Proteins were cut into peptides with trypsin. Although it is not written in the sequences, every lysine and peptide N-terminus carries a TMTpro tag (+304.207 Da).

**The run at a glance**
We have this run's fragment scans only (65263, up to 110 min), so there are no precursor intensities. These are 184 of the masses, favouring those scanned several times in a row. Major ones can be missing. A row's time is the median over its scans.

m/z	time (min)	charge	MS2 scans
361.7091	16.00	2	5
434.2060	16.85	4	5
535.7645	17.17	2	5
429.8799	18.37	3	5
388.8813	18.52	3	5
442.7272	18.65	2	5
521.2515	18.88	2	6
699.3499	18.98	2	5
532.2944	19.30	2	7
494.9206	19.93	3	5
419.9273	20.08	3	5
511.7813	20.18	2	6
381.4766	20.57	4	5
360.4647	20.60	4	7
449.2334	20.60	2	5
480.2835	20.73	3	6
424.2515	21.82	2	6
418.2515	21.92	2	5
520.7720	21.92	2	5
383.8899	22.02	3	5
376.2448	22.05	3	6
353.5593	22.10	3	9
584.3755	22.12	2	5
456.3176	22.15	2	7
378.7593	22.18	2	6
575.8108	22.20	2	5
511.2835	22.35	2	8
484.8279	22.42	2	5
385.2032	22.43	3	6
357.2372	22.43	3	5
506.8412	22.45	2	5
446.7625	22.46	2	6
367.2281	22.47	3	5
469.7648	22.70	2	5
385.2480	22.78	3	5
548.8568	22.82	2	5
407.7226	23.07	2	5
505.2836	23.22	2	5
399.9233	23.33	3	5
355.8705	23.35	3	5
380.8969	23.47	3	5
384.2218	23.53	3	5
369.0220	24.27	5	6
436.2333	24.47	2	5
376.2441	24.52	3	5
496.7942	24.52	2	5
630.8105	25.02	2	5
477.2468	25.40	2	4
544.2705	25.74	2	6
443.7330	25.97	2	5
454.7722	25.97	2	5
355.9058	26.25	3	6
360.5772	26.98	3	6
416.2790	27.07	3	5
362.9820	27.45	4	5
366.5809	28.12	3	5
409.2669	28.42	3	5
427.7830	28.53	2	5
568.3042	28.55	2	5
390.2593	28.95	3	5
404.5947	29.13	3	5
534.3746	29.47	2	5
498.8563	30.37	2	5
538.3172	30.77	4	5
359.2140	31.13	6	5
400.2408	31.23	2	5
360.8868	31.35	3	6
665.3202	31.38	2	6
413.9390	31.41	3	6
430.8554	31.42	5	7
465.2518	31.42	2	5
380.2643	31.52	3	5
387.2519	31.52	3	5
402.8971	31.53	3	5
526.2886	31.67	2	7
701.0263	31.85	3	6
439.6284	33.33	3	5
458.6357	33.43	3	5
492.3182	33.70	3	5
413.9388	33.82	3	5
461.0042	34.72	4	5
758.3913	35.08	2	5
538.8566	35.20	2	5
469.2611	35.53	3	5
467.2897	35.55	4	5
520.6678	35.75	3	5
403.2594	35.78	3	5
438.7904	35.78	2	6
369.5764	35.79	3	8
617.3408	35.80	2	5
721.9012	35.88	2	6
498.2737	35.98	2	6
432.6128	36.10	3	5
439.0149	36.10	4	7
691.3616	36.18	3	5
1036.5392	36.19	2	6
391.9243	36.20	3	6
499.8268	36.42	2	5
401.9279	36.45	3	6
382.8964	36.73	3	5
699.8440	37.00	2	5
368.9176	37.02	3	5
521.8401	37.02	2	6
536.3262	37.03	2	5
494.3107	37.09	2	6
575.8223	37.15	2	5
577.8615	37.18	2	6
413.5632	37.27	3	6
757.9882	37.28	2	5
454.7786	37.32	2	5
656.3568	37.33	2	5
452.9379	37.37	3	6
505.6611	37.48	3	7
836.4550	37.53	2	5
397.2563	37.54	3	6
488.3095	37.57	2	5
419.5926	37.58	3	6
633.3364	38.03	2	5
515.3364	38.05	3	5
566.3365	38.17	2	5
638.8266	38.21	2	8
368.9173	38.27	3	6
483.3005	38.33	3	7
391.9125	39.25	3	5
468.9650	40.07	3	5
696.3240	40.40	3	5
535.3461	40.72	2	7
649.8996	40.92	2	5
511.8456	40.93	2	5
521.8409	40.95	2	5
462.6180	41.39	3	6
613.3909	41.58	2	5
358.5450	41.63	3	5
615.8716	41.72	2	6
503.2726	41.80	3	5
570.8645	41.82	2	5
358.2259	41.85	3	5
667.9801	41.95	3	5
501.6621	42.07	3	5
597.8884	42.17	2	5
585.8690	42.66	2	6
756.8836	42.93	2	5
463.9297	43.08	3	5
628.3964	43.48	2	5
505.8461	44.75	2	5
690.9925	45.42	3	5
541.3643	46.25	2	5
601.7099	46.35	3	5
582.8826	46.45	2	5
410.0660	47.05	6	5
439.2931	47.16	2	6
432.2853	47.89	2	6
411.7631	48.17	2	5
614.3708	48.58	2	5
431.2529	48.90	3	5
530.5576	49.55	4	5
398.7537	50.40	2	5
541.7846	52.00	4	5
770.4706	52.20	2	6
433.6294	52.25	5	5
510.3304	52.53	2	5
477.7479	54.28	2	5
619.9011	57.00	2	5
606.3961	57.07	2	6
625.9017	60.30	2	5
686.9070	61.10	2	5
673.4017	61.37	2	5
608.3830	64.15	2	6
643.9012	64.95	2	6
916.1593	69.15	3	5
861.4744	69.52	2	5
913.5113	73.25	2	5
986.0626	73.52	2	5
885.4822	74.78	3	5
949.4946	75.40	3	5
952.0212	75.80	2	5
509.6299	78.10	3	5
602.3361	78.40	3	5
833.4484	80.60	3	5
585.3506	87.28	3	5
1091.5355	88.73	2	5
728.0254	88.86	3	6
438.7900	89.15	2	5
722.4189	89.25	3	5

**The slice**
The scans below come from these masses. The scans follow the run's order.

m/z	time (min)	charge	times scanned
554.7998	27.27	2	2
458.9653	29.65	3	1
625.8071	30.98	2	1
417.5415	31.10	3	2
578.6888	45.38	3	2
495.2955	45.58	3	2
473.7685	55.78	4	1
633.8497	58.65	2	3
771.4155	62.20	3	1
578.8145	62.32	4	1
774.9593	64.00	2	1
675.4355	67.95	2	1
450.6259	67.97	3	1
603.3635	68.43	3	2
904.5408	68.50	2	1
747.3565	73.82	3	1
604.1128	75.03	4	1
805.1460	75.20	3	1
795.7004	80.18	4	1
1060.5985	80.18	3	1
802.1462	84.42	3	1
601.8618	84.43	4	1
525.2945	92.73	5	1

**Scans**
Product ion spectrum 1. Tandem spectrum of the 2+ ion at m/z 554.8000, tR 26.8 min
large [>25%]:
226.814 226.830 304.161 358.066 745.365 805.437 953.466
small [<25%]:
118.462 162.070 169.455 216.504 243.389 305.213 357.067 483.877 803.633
Explained peaks: no ion series assigned
Leading candidate: no peptide assigned

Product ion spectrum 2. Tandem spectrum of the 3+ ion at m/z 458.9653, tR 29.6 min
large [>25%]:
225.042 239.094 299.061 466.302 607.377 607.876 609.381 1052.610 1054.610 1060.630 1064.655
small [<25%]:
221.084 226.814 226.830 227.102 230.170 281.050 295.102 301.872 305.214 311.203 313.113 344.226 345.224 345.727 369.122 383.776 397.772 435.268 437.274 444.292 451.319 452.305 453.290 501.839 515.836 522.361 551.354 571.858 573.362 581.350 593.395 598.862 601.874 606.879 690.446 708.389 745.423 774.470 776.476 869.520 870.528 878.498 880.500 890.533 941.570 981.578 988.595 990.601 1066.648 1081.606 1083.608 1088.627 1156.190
Explained peaks:
345.224: y3 +AVR
444.292: y4 +V
581.350: y5 +H
397.772: b2^2 +GK
466.302: b3^2 +H
515.836: b4^2 +V
551.354: b5^2 +A
453.290: p-17^3
305.214: whole tag
Leading candidate: GKHVAVR
P(correct): 90%
Runners-up: none

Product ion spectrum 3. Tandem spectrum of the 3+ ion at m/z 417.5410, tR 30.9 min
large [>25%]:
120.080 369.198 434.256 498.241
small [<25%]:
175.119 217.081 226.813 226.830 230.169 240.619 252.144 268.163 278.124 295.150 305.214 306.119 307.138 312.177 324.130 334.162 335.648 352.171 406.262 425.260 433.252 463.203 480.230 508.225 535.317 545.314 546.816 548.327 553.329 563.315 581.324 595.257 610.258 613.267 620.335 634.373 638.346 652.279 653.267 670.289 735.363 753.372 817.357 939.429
Explained peaks:
175.119: y1 +R
312.177: y2 +H
369.198: y3 +G
498.241: y4 +E
613.267: y5 +D
307.138: y5^2
670.289: y6 +G
335.648: y6^2
817.357: y7 +F
434.256: b1 +E
581.324: b2 +F
638.346: b3 +G
753.372: b4 +D
939.429: b6 +EG
295.150: y2-17
352.171: y3-17
480.230: y4-18
240.619: y4-18^2
595.257: y5-18
652.279: y6-18
653.267: y6-17
563.315: b2-18
620.335: b3-18
735.363: b4-18
406.262: a1
553.329: a2
306.119: int(EGH-18)
324.130: int(EGH)
120.080: Imm-F
305.214: whole tag
Leading candidate: EFGDEGHR
P(correct): 99%
Runners-up: none

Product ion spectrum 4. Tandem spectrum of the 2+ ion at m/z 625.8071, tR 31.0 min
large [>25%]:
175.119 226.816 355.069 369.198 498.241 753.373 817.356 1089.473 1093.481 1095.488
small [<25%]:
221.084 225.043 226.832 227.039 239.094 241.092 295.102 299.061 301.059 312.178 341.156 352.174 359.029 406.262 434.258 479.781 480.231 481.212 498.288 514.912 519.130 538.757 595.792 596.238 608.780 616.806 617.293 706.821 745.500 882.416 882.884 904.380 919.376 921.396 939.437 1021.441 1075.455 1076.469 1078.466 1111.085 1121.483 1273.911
Same neutral mass as scan 3, at another charge and at about the same time. Recurring here: that scan's b1, b4, b6, y1, y2, y3, y4 and y7.
Explained peaks:
175.119: y1 +R
312.178: y2 +H
369.198: y3 +G
498.241: y4 +E
817.356: y7 +FGD
434.258: b1 +E
753.373: b4 +FGD
882.416: b5 +E
939.437: b6 +G
538.757: b7^2 +H
352.174: y3-17
480.231: y4-18
481.212: y4-17
596.238: y5-17
406.262: a1
616.806: p-18^2
617.293: p-17^2
Leading candidate: EFGDEGHR
P(correct): 99%
Runners-up: none

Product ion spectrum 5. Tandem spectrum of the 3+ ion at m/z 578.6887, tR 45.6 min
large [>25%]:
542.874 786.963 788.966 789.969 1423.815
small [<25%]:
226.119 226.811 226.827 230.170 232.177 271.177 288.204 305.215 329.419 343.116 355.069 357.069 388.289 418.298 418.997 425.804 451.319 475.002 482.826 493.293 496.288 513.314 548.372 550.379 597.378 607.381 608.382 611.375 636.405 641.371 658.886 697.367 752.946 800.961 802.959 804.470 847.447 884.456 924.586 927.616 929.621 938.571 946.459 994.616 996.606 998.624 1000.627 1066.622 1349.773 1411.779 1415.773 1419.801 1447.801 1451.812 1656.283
Explained peaks:
288.204: y2 +IR
513.314: y4 +PQ
641.371: y5 +Q
884.456: y7 +NE
658.886: y8^2 +K
418.298: b1 +L
425.804: b2^2 +K
482.826: b3^2 +N
611.375: b5^2 +EQ
271.177: y2-17
496.288: y4-17
305.215: whole tag
Leading candidate: LKNEQPQIR
P(correct): 90%
Runners-up: none

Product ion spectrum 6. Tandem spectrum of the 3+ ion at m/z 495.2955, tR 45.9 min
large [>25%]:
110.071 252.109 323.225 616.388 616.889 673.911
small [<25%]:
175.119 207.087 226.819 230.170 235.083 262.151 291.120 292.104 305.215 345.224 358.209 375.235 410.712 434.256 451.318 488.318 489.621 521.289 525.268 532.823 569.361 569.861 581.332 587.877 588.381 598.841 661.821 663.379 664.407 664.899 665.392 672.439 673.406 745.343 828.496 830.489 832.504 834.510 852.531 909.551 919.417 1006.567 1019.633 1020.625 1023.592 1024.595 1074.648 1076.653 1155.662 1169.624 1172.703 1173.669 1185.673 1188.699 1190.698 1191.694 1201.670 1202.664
Explained peaks: no ion series assigned
Leading candidate: not identified

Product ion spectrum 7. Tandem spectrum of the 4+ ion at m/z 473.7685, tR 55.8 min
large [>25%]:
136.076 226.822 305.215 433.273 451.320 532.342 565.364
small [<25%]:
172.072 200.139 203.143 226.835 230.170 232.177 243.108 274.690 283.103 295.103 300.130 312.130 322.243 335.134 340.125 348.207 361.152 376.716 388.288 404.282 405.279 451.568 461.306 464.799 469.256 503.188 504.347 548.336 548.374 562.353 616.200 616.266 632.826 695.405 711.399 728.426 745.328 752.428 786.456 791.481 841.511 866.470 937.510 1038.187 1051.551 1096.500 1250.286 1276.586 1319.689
Explained peaks:
451.320: y1 +K
565.364: y2 +N
728.426: y3 +Y
841.511: y4 +L
433.273: b1 +Q
532.342: b2 +V
695.405: b3 +Y
752.428: b4 +G
866.470: b5 +N
937.510: b6 +A
1051.551: b7 +N
548.336: y2-17
711.399: y3-17
405.279: a1
504.347: a2
172.072: int(GN)
243.108: int(GNA)
300.130: int(NAN)
335.134: int(YGN)
136.076: Imm-Y
305.215: whole tag
Leading candidate: QVYGNANLYNK
P(correct): 99%
Runners-up: none

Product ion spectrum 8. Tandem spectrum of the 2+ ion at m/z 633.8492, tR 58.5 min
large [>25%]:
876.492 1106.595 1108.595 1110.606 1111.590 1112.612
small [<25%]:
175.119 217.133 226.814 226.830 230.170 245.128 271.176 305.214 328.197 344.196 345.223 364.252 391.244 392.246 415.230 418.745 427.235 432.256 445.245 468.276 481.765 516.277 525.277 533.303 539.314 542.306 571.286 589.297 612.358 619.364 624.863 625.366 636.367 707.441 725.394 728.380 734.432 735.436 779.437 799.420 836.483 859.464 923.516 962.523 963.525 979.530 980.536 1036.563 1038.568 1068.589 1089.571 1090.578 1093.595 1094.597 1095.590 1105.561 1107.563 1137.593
Explained peaks:
175.119: y1 +R
542.306: y5
728.380: y6 +W
799.420: y7 +A
468.276: b1 +Y
539.314: b2 +A
725.394: b3 +W
525.277: y5-17
305.214: whole tag
Leading candidate: YAWPGNVR
P(correct): 90%
Runners-up: none
Further peaks fit a co-eluting peptide: SPFVTSGIR, charge 2, m/z 634.37; its peaks: y3 345.223, y4 432.256, y5 533.303, b3 636.367, b4 735.436, y7 779.437, b5 836.483, y8 876.492, b6 923.516, b7 980.536

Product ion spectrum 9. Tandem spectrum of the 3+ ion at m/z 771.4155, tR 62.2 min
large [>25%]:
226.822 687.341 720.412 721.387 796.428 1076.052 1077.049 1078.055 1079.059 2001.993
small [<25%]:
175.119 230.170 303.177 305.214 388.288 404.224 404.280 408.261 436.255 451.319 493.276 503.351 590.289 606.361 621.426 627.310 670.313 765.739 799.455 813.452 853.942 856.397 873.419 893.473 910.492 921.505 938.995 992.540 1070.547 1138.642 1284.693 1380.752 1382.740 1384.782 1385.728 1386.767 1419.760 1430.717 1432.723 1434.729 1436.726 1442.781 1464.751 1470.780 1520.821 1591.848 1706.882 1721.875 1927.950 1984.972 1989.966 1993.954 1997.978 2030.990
Explained peaks:
175.119: y1 +R
303.177: y2 +Q
404.224: y3 +T
590.289: y5 +GE
687.341: y6 +P
873.419: y7 +W
1419.760: y9 +NK
1520.821: y10 +T
1591.848: y11 +A
796.428: y11^2
1706.882: y12 +D
853.942: y12^2
910.492: y13^2 +L
938.995: y14^2 +G
436.255: b1 +M
493.276: b2 +G
606.361: b3 +L
721.387: b4 +D
893.473: b6 +AT
720.412: b8^2 +NK
813.452: b9^2 +W
670.313: y6-17
856.397: y7-17
408.261: a1
765.739: p-17^3
305.214: whole tag
Leading candidate: MGLDATNKWPGETQR
P(correct): 99%
Runners-up: none
Further peaks fit a co-eluting peptide: VVMTADAVK, charge 2, m/z 771.46; its peaks: y1 451.319, b2 503.351, y3 621.426, b6 921.505, b7 992.540, y8 1138.642

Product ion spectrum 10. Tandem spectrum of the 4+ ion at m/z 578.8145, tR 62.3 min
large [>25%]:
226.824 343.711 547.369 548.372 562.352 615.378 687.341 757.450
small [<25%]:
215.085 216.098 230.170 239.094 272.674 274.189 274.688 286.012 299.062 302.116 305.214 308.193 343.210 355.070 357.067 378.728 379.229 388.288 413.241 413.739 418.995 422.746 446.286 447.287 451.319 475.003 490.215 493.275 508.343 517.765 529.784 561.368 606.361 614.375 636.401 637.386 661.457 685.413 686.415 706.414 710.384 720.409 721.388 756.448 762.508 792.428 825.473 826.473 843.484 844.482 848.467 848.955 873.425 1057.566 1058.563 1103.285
The same neutral mass as scan 9, in a different charge state and at about the same time. Shared peaks include that scan's b2, b3, b4, b8^2, y6 and y7.
Explained peaks:
687.341: y6
873.425: y7 +W
710.384: y9^2 +NK
493.275: b2 +MG
606.361: b3 +L
721.388: b4 +D
792.428: b5 +A
720.409: b8^2 +TNK
305.214: whole tag
Leading candidate: MGLDATNKWPGETQR
P(correct): 90%
Runners-up: none

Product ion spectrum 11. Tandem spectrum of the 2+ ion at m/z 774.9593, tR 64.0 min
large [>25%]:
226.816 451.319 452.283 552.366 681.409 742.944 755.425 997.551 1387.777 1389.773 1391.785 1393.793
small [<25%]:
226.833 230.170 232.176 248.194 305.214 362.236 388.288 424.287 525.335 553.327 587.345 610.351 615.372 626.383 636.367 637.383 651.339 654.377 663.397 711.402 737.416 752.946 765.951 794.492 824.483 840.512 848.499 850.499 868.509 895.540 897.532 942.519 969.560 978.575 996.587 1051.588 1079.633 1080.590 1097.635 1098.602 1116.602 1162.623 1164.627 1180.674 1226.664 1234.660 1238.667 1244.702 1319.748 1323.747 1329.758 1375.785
Explained peaks:
451.319: y1 +K
552.366: y2 +T
681.409: y3 +E
794.492: y4 +L
895.540: y5 +T
996.587: y6 +T
1097.635: y7 +T
452.283: b1 +F
553.327: b2 +T
654.377: b3 +T
755.425: b4 +T
868.509: b5 +L
997.551: b6 +E
1098.602: b7 +T
663.397: y3-18
978.575: y6-18
1079.633: y7-18
636.367: b3-18
737.416: b4-18
850.499: b5-18
1080.590: b7-18
424.287: a1
525.335: a2
626.383: a3
840.512: a5
969.560: a6
765.951: p-18^2
305.214: whole tag
Leading candidate: FTTTLETK
P(correct): 99%
Runners-up: none

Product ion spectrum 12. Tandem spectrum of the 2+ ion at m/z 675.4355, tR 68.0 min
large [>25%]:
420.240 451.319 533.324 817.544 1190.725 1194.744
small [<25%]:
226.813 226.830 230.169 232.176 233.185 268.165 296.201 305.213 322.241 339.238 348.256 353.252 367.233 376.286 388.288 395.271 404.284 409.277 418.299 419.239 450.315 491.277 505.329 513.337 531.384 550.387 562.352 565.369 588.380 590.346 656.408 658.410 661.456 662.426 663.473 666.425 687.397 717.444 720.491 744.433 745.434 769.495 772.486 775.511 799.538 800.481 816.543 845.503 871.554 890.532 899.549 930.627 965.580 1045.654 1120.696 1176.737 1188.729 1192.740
Explained peaks:
451.319: y1 +K
550.387: y2 +V
663.473: y3 +L
720.491: y4 +G
817.544: y5 +P
409.277: y5^2
930.627: y6 +I
420.240: b1 +D
533.324: b2 +I
687.397: b4 +PG
800.481: b5 +L
899.549: b6 +V
505.329: a2
772.486: a5
871.554: a6
666.425: p-18^2
268.165: int(IPG)
367.233: int(PGLV)
305.213: whole tag
Leading candidate: DIPGLVK
P(correct): 98%
Runners-up: none

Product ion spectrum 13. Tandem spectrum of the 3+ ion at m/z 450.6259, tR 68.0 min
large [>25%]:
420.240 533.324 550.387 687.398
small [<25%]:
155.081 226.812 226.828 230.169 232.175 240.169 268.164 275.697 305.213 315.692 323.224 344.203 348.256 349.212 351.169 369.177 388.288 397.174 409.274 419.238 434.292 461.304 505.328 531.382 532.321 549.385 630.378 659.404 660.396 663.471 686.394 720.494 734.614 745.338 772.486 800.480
The same neutral mass as scan 12, at another charge and at about the same time. Recurring here: scan 12's b1, b2, b4, b5, y2, y3, y4 and y5^2.
Explained peaks:
550.387: y2 +VK
275.697: y2^2
663.471: y3 +L
720.494: y4 +G
409.274: y5^2 +P
420.240: b1 +D
533.324: b2 +I
630.378: b3 +P
687.398: b4 +G
800.480: b5 +L
434.292: y1-17
505.328: a2
659.404: a4
772.486: a5
155.081: int(PG)
268.164: int(IPG)
305.213: whole tag
Leading candidate: DIPGLVK
P(correct): 99%
Runners-up: none

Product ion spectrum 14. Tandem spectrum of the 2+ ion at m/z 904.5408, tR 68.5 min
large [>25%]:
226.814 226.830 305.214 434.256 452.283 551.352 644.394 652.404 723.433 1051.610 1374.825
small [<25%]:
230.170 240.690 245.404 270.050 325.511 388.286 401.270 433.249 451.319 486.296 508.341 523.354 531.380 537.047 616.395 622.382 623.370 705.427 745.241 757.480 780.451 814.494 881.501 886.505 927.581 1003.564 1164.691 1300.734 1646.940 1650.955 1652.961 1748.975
Explained peaks:
451.319: y1 +K
508.341: y2 +G
622.382: y3 +N
723.433: y4 +T
780.451: y5 +G
881.501: y6 +T
1051.610: y8 +GL
1164.691: y9 +I
1374.825: y11 +PI
434.256: b1 +E
644.394: b3 +PI
757.480: b4 +I
814.494: b5 +G
927.581: b6 +L
1300.734: b10
705.427: y4-18
616.395: a3
305.214: whole tag
Leading candidate: EPIIGLTGTNGK
P(correct): 99%
Runners-up: none

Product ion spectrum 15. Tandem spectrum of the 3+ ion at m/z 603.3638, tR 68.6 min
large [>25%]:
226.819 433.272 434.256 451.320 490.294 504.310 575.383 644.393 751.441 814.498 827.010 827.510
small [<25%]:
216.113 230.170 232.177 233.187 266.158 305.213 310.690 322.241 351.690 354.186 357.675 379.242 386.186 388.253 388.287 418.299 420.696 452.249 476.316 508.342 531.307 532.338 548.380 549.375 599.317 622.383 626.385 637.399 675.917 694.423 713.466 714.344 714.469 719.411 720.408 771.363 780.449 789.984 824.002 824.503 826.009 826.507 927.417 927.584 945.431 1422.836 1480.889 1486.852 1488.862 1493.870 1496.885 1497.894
Same neutral mass as scan 14, in a different charge state and at about the same time. Shared peaks include scan 14's b1, b3, b5, b6, y1, y2, y3 and y5.
Explained peaks:
451.320: y1 +K
508.342: y2 +G
622.383: y3 +N
780.449: y5 +GT
434.256: b1 +E
531.307: b2 +P
644.393: b3 +I
814.498: b5 +IG
927.584: b6 +L
626.385: b3-18
305.213: whole tag
Leading candidate: EPIIGLTGTNGK
P(correct): 99%
Runners-up: none
Further peaks fit a co-eluting peptide: M[+15.9949]FDGSSIGGWK, charge 3, m/z 603.65; its peaks: b2 599.317, y2 637.399, y3 694.423, b3 714.344, y4 751.441, b4 771.363, b6 945.431

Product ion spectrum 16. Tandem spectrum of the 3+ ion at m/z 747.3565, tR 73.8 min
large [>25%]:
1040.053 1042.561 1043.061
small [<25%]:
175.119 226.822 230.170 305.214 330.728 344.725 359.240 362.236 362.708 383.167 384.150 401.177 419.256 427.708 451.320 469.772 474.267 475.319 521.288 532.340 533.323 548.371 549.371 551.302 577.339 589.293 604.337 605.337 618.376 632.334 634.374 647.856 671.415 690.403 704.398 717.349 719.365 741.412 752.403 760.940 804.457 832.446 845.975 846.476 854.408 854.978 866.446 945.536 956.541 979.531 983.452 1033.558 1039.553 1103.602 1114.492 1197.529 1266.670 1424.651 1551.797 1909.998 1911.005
Explained peaks:
175.119: y1 +R
359.240: y3 +LA
474.267: y4 +D
589.293: y5 +D
717.349: y6 +Q
854.408: y7 +H
427.708: y7^2
983.452: y8 +E
1114.492: y9 +M
419.256: b1 +N
605.337: b2 +W
752.403: b3 +F
866.446: b4 +N
979.531: b5 +L
1197.529: y10-64
1424.651: y12-64
577.339: a2
305.214: whole tag
Leading candidate: NWFNLM[+15.9949]MEHQDDLAR
P(correct): 95%
Runners-up: none

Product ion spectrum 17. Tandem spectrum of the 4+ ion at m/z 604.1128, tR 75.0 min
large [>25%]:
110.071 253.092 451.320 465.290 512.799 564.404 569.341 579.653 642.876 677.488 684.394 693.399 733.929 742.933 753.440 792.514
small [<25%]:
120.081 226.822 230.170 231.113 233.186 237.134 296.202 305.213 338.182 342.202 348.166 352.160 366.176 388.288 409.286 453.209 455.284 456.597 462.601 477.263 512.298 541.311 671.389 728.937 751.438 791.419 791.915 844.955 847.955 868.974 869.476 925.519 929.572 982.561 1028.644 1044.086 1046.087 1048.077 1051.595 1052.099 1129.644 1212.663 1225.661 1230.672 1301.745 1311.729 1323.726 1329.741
Explained peaks:
451.320: y1 +K
564.404: y2 +L
677.488: y3 +I
792.514: y4 +D
929.572: y5 +H
465.290: y5^2
1028.644: y6 +V
477.263: b2 +GD
455.284: b3^2 +K
512.799: b4^2 +D
569.341: b5^2 +I
642.876: b6^2 +F
693.399: b7^2 +T
742.933: b8^2 +V
541.311: b9^3 +H
868.974: b10^2 +D
579.653: b10^3
925.519: b11^2 +I
684.394: b7-18^2
733.929: b8-18^2
237.134: int(VH)
253.092: int(HD)
338.182: int(TVH)
342.202: int(DIL)
352.160: int(VHD)
366.176: int(HDI)
453.209: int(TVHD)
110.071: Imm-H
120.081: Imm-F
305.213: whole tag
869.476: b10^2 isotope
Leading candidate: GDKDIFTVHDILK
P(correct): 99%
Runners-up: none

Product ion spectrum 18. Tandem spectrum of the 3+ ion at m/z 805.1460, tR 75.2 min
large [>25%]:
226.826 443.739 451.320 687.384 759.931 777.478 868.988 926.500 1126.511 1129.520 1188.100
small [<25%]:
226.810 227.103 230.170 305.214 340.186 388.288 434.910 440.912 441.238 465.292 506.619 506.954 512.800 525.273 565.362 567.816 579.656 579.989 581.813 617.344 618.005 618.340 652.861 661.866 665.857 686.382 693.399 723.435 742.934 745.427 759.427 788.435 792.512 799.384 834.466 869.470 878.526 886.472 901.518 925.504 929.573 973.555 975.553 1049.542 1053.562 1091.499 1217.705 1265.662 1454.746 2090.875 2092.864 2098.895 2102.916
Same neutral mass as scan 17, in a different charge state and at about the same time. The peaks in common include that scan's b4^2, b7^2, b8^2, y1, y4, y5 and y5^2.
Explained peaks:
451.320: y1 +K
792.512: y4 +DIL
929.573: y5 +H
465.292: y5^2
512.800: b4^2
693.399: b7^2 +IFT
742.934: b8^2 +V
973.555: b12-17^2
305.214: whole tag
Leading candidate: GDKDIFTVHDILK
P(correct): 99%
Runners-up: none

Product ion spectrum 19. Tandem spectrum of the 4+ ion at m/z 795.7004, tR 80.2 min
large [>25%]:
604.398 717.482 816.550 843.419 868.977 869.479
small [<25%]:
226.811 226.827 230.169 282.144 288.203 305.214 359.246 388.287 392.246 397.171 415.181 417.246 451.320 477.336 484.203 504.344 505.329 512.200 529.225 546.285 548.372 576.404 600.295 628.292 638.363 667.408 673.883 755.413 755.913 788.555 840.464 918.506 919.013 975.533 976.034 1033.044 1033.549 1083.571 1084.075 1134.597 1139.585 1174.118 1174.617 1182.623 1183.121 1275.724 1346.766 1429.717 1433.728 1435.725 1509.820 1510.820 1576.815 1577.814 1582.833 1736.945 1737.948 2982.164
Explained peaks:
288.203: y2 +LR
417.246: y3 +E
546.285: y4 +E
843.419: y7 +PAE
1275.724: y8 +K
638.363: y8^2
1346.766: y9 +A
673.883: y9^2
1509.820: y10 +Y
755.413: y10^2
840.464: y12^2 +GI
1736.945: y13 +G
868.977: y13^2
918.506: y14^2 +V
975.533: y15^2 +N
1033.044: y16^2 +D
1083.571: y17^2 +T
1182.623: y19^2 +PT
392.246: b1 +S
505.329: b2 +I
604.398: b3 +V
717.482: b4 +L
816.550: b5 +V
477.336: a2
576.404: a3
788.555: a5
415.181: int(PTTD)
504.344: int(AK)
529.225: int(PTTDN)
628.292: int(PTTDNV)
667.408: int(YAK)
305.214: whole tag
755.913: y10^2 isotope
869.479: y13^2 isotope
919.013: y14^2 isotope
1033.549: y16^2 isotope
1084.075: y17^2 isotope
1183.121: y19^2 isotope
1510.820: y10 isotope
1737.948: y13 isotope
Leading candidate: SIVLVPTTDNVGGIYAKPAEEELR
P(correct): 99%
Runners-up: none

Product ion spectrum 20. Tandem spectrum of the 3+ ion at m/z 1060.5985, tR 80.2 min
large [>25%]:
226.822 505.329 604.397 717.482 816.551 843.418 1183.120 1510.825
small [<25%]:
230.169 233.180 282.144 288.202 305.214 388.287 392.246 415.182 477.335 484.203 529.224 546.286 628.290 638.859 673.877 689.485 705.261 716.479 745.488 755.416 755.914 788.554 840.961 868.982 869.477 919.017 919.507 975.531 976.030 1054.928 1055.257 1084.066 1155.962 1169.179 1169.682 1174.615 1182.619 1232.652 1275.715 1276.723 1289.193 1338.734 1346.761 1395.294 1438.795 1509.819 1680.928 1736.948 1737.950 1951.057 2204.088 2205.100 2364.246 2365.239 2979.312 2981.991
The same neutral mass as scan 19, in a different charge state and at about the same time. The peaks in common include that scan's y9, y9^2, y10, y10^2, y13, y13^2, y15^2 and y19^2.
Explained peaks:
288.202: y2 +LR
546.286: y4 +EE
843.418: y7 +PAE
1275.715: y8 +K
1346.761: y9 +A
673.877: y9^2
1509.819: y10 +Y
755.416: y10^2
1736.948: y13 +GGI
868.982: y13^2
975.531: y15^2 +NV
2364.246: y19
1182.619: y19^2
392.246: b1 +S
505.329: b2 +I
604.397: b3 +V
717.482: b4 +L
816.551: b5 +V
1169.179: b17^2
477.335: a2
689.485: a4
788.554: a5
1054.928: p-17^3
415.182: int(PTTD)
529.224: int(PTTDN)
628.290: int(PTTDNV)
305.214: whole tag
976.030: y15^2 isotope
1055.257: p-17^3 isotope
1169.682: b17^2 isotope
1183.120: y19^2 isotope
1276.723: y8 isotope
1737.950: y13 isotope
Leading candidate: SIVLVPTTDNVGGIYAKPAEEELR
P(correct): 99%
Runners-up: none

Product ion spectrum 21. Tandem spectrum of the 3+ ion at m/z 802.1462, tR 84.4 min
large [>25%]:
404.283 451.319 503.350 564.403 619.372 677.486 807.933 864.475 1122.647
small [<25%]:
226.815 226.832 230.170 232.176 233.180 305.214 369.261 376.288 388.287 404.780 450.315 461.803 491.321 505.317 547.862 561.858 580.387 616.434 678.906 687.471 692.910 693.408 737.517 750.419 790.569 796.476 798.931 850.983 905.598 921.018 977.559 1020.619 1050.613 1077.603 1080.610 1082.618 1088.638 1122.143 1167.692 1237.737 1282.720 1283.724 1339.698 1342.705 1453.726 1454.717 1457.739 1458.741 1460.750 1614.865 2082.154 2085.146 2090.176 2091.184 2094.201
Explained peaks:
451.319: y1 +K
564.403: y2 +L
677.486: y3 +L
790.569: y4 +L
905.598: y5 +D
1020.619: y6 +D
1167.692: y7 +F
1282.720: y8 +D
737.517: b1 +K
369.261: b1^2
404.780: b2^2 +A
461.803: b3^2 +N
505.317: b4^2 +S
561.858: b5^2 +L
1237.737: b6 +D
619.372: b6^2
692.910: b7^2 +F
750.419: b8^2 +D
1614.865: b9 +D
807.933: b9^2
864.475: b10^2 +L
921.018: b11^2 +L
977.559: b12^2 +L
796.476: p-17^3
305.214: whole tag
693.408: b7^2 isotope
1283.724: y8 isotope
Leading candidate: KANSLDFDDLLLK
P(correct): 99%
Runners-up: none

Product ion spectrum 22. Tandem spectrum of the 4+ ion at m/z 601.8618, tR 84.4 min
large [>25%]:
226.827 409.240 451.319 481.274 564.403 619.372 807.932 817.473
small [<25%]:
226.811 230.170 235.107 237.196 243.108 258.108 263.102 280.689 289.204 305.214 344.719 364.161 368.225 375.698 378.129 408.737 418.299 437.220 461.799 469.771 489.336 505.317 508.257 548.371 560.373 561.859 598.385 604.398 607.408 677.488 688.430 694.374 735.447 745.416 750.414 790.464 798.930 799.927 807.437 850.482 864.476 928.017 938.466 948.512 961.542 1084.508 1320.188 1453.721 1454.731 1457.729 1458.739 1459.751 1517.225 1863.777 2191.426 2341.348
Same neutral mass as scan 21, at another charge and at about the same time. The peaks in common include scan 21's b5^2, b6^2, b8^2, b9^2, b10^2, y1, y2 and y3.
Explained peaks:
451.319: y1 +K
564.403: y2 +L
677.488: y3 +L
461.799: b3^2 +KAN
505.317: b4^2 +S
561.859: b5^2 +L
619.372: b6^2 +D
750.414: b8^2 +FD
807.932: b9^2 +D
864.476: b10^2 +L
235.107: int(DF-28)
263.102: int(DF)
378.129: int(DFD)
305.214: whole tag
Leading candidate: KANSLDFDDLLLK
P(correct): 99%
Runners-up: none

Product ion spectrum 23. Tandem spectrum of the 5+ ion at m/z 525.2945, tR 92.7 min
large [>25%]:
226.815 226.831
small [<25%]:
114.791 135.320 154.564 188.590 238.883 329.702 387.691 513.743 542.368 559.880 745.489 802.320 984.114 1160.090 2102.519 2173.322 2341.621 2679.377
Explained peaks: no ion series assigned
Leading candidate: not identified

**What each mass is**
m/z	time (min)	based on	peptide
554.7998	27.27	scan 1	not assigned
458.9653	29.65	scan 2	GKHVAVR
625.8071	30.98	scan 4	EFGDEGHR
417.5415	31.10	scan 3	EFGDEGHR
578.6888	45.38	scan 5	LKNEQPQIR
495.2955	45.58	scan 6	not assigned
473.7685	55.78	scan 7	QVYGNANLYNK
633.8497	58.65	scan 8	YAWPGNVR
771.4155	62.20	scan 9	MGLDATNKWPGETQR
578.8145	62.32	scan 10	MGLDATNKWPGETQR
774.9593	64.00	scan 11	FTTTLETK
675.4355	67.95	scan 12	DIPGLVK
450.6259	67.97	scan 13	DIPGLVK
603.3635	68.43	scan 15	EPIIGLTGTNGK
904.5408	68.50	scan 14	EPIIGLTGTNGK
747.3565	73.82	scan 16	NWFNLM[+15.9949]MEHQDDLAR
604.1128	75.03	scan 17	GDKDIFTVHDILK
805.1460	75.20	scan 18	GDKDIFTVHDILK
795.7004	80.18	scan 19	SIVLVPTTDNVGGIYAKPAEEELR
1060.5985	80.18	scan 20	SIVLVPTTDNVGGIYAKPAEEELR
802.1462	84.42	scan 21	KANSLDFDDLLLK
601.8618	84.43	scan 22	KANSLDFDDLLLK
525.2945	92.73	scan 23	not assigned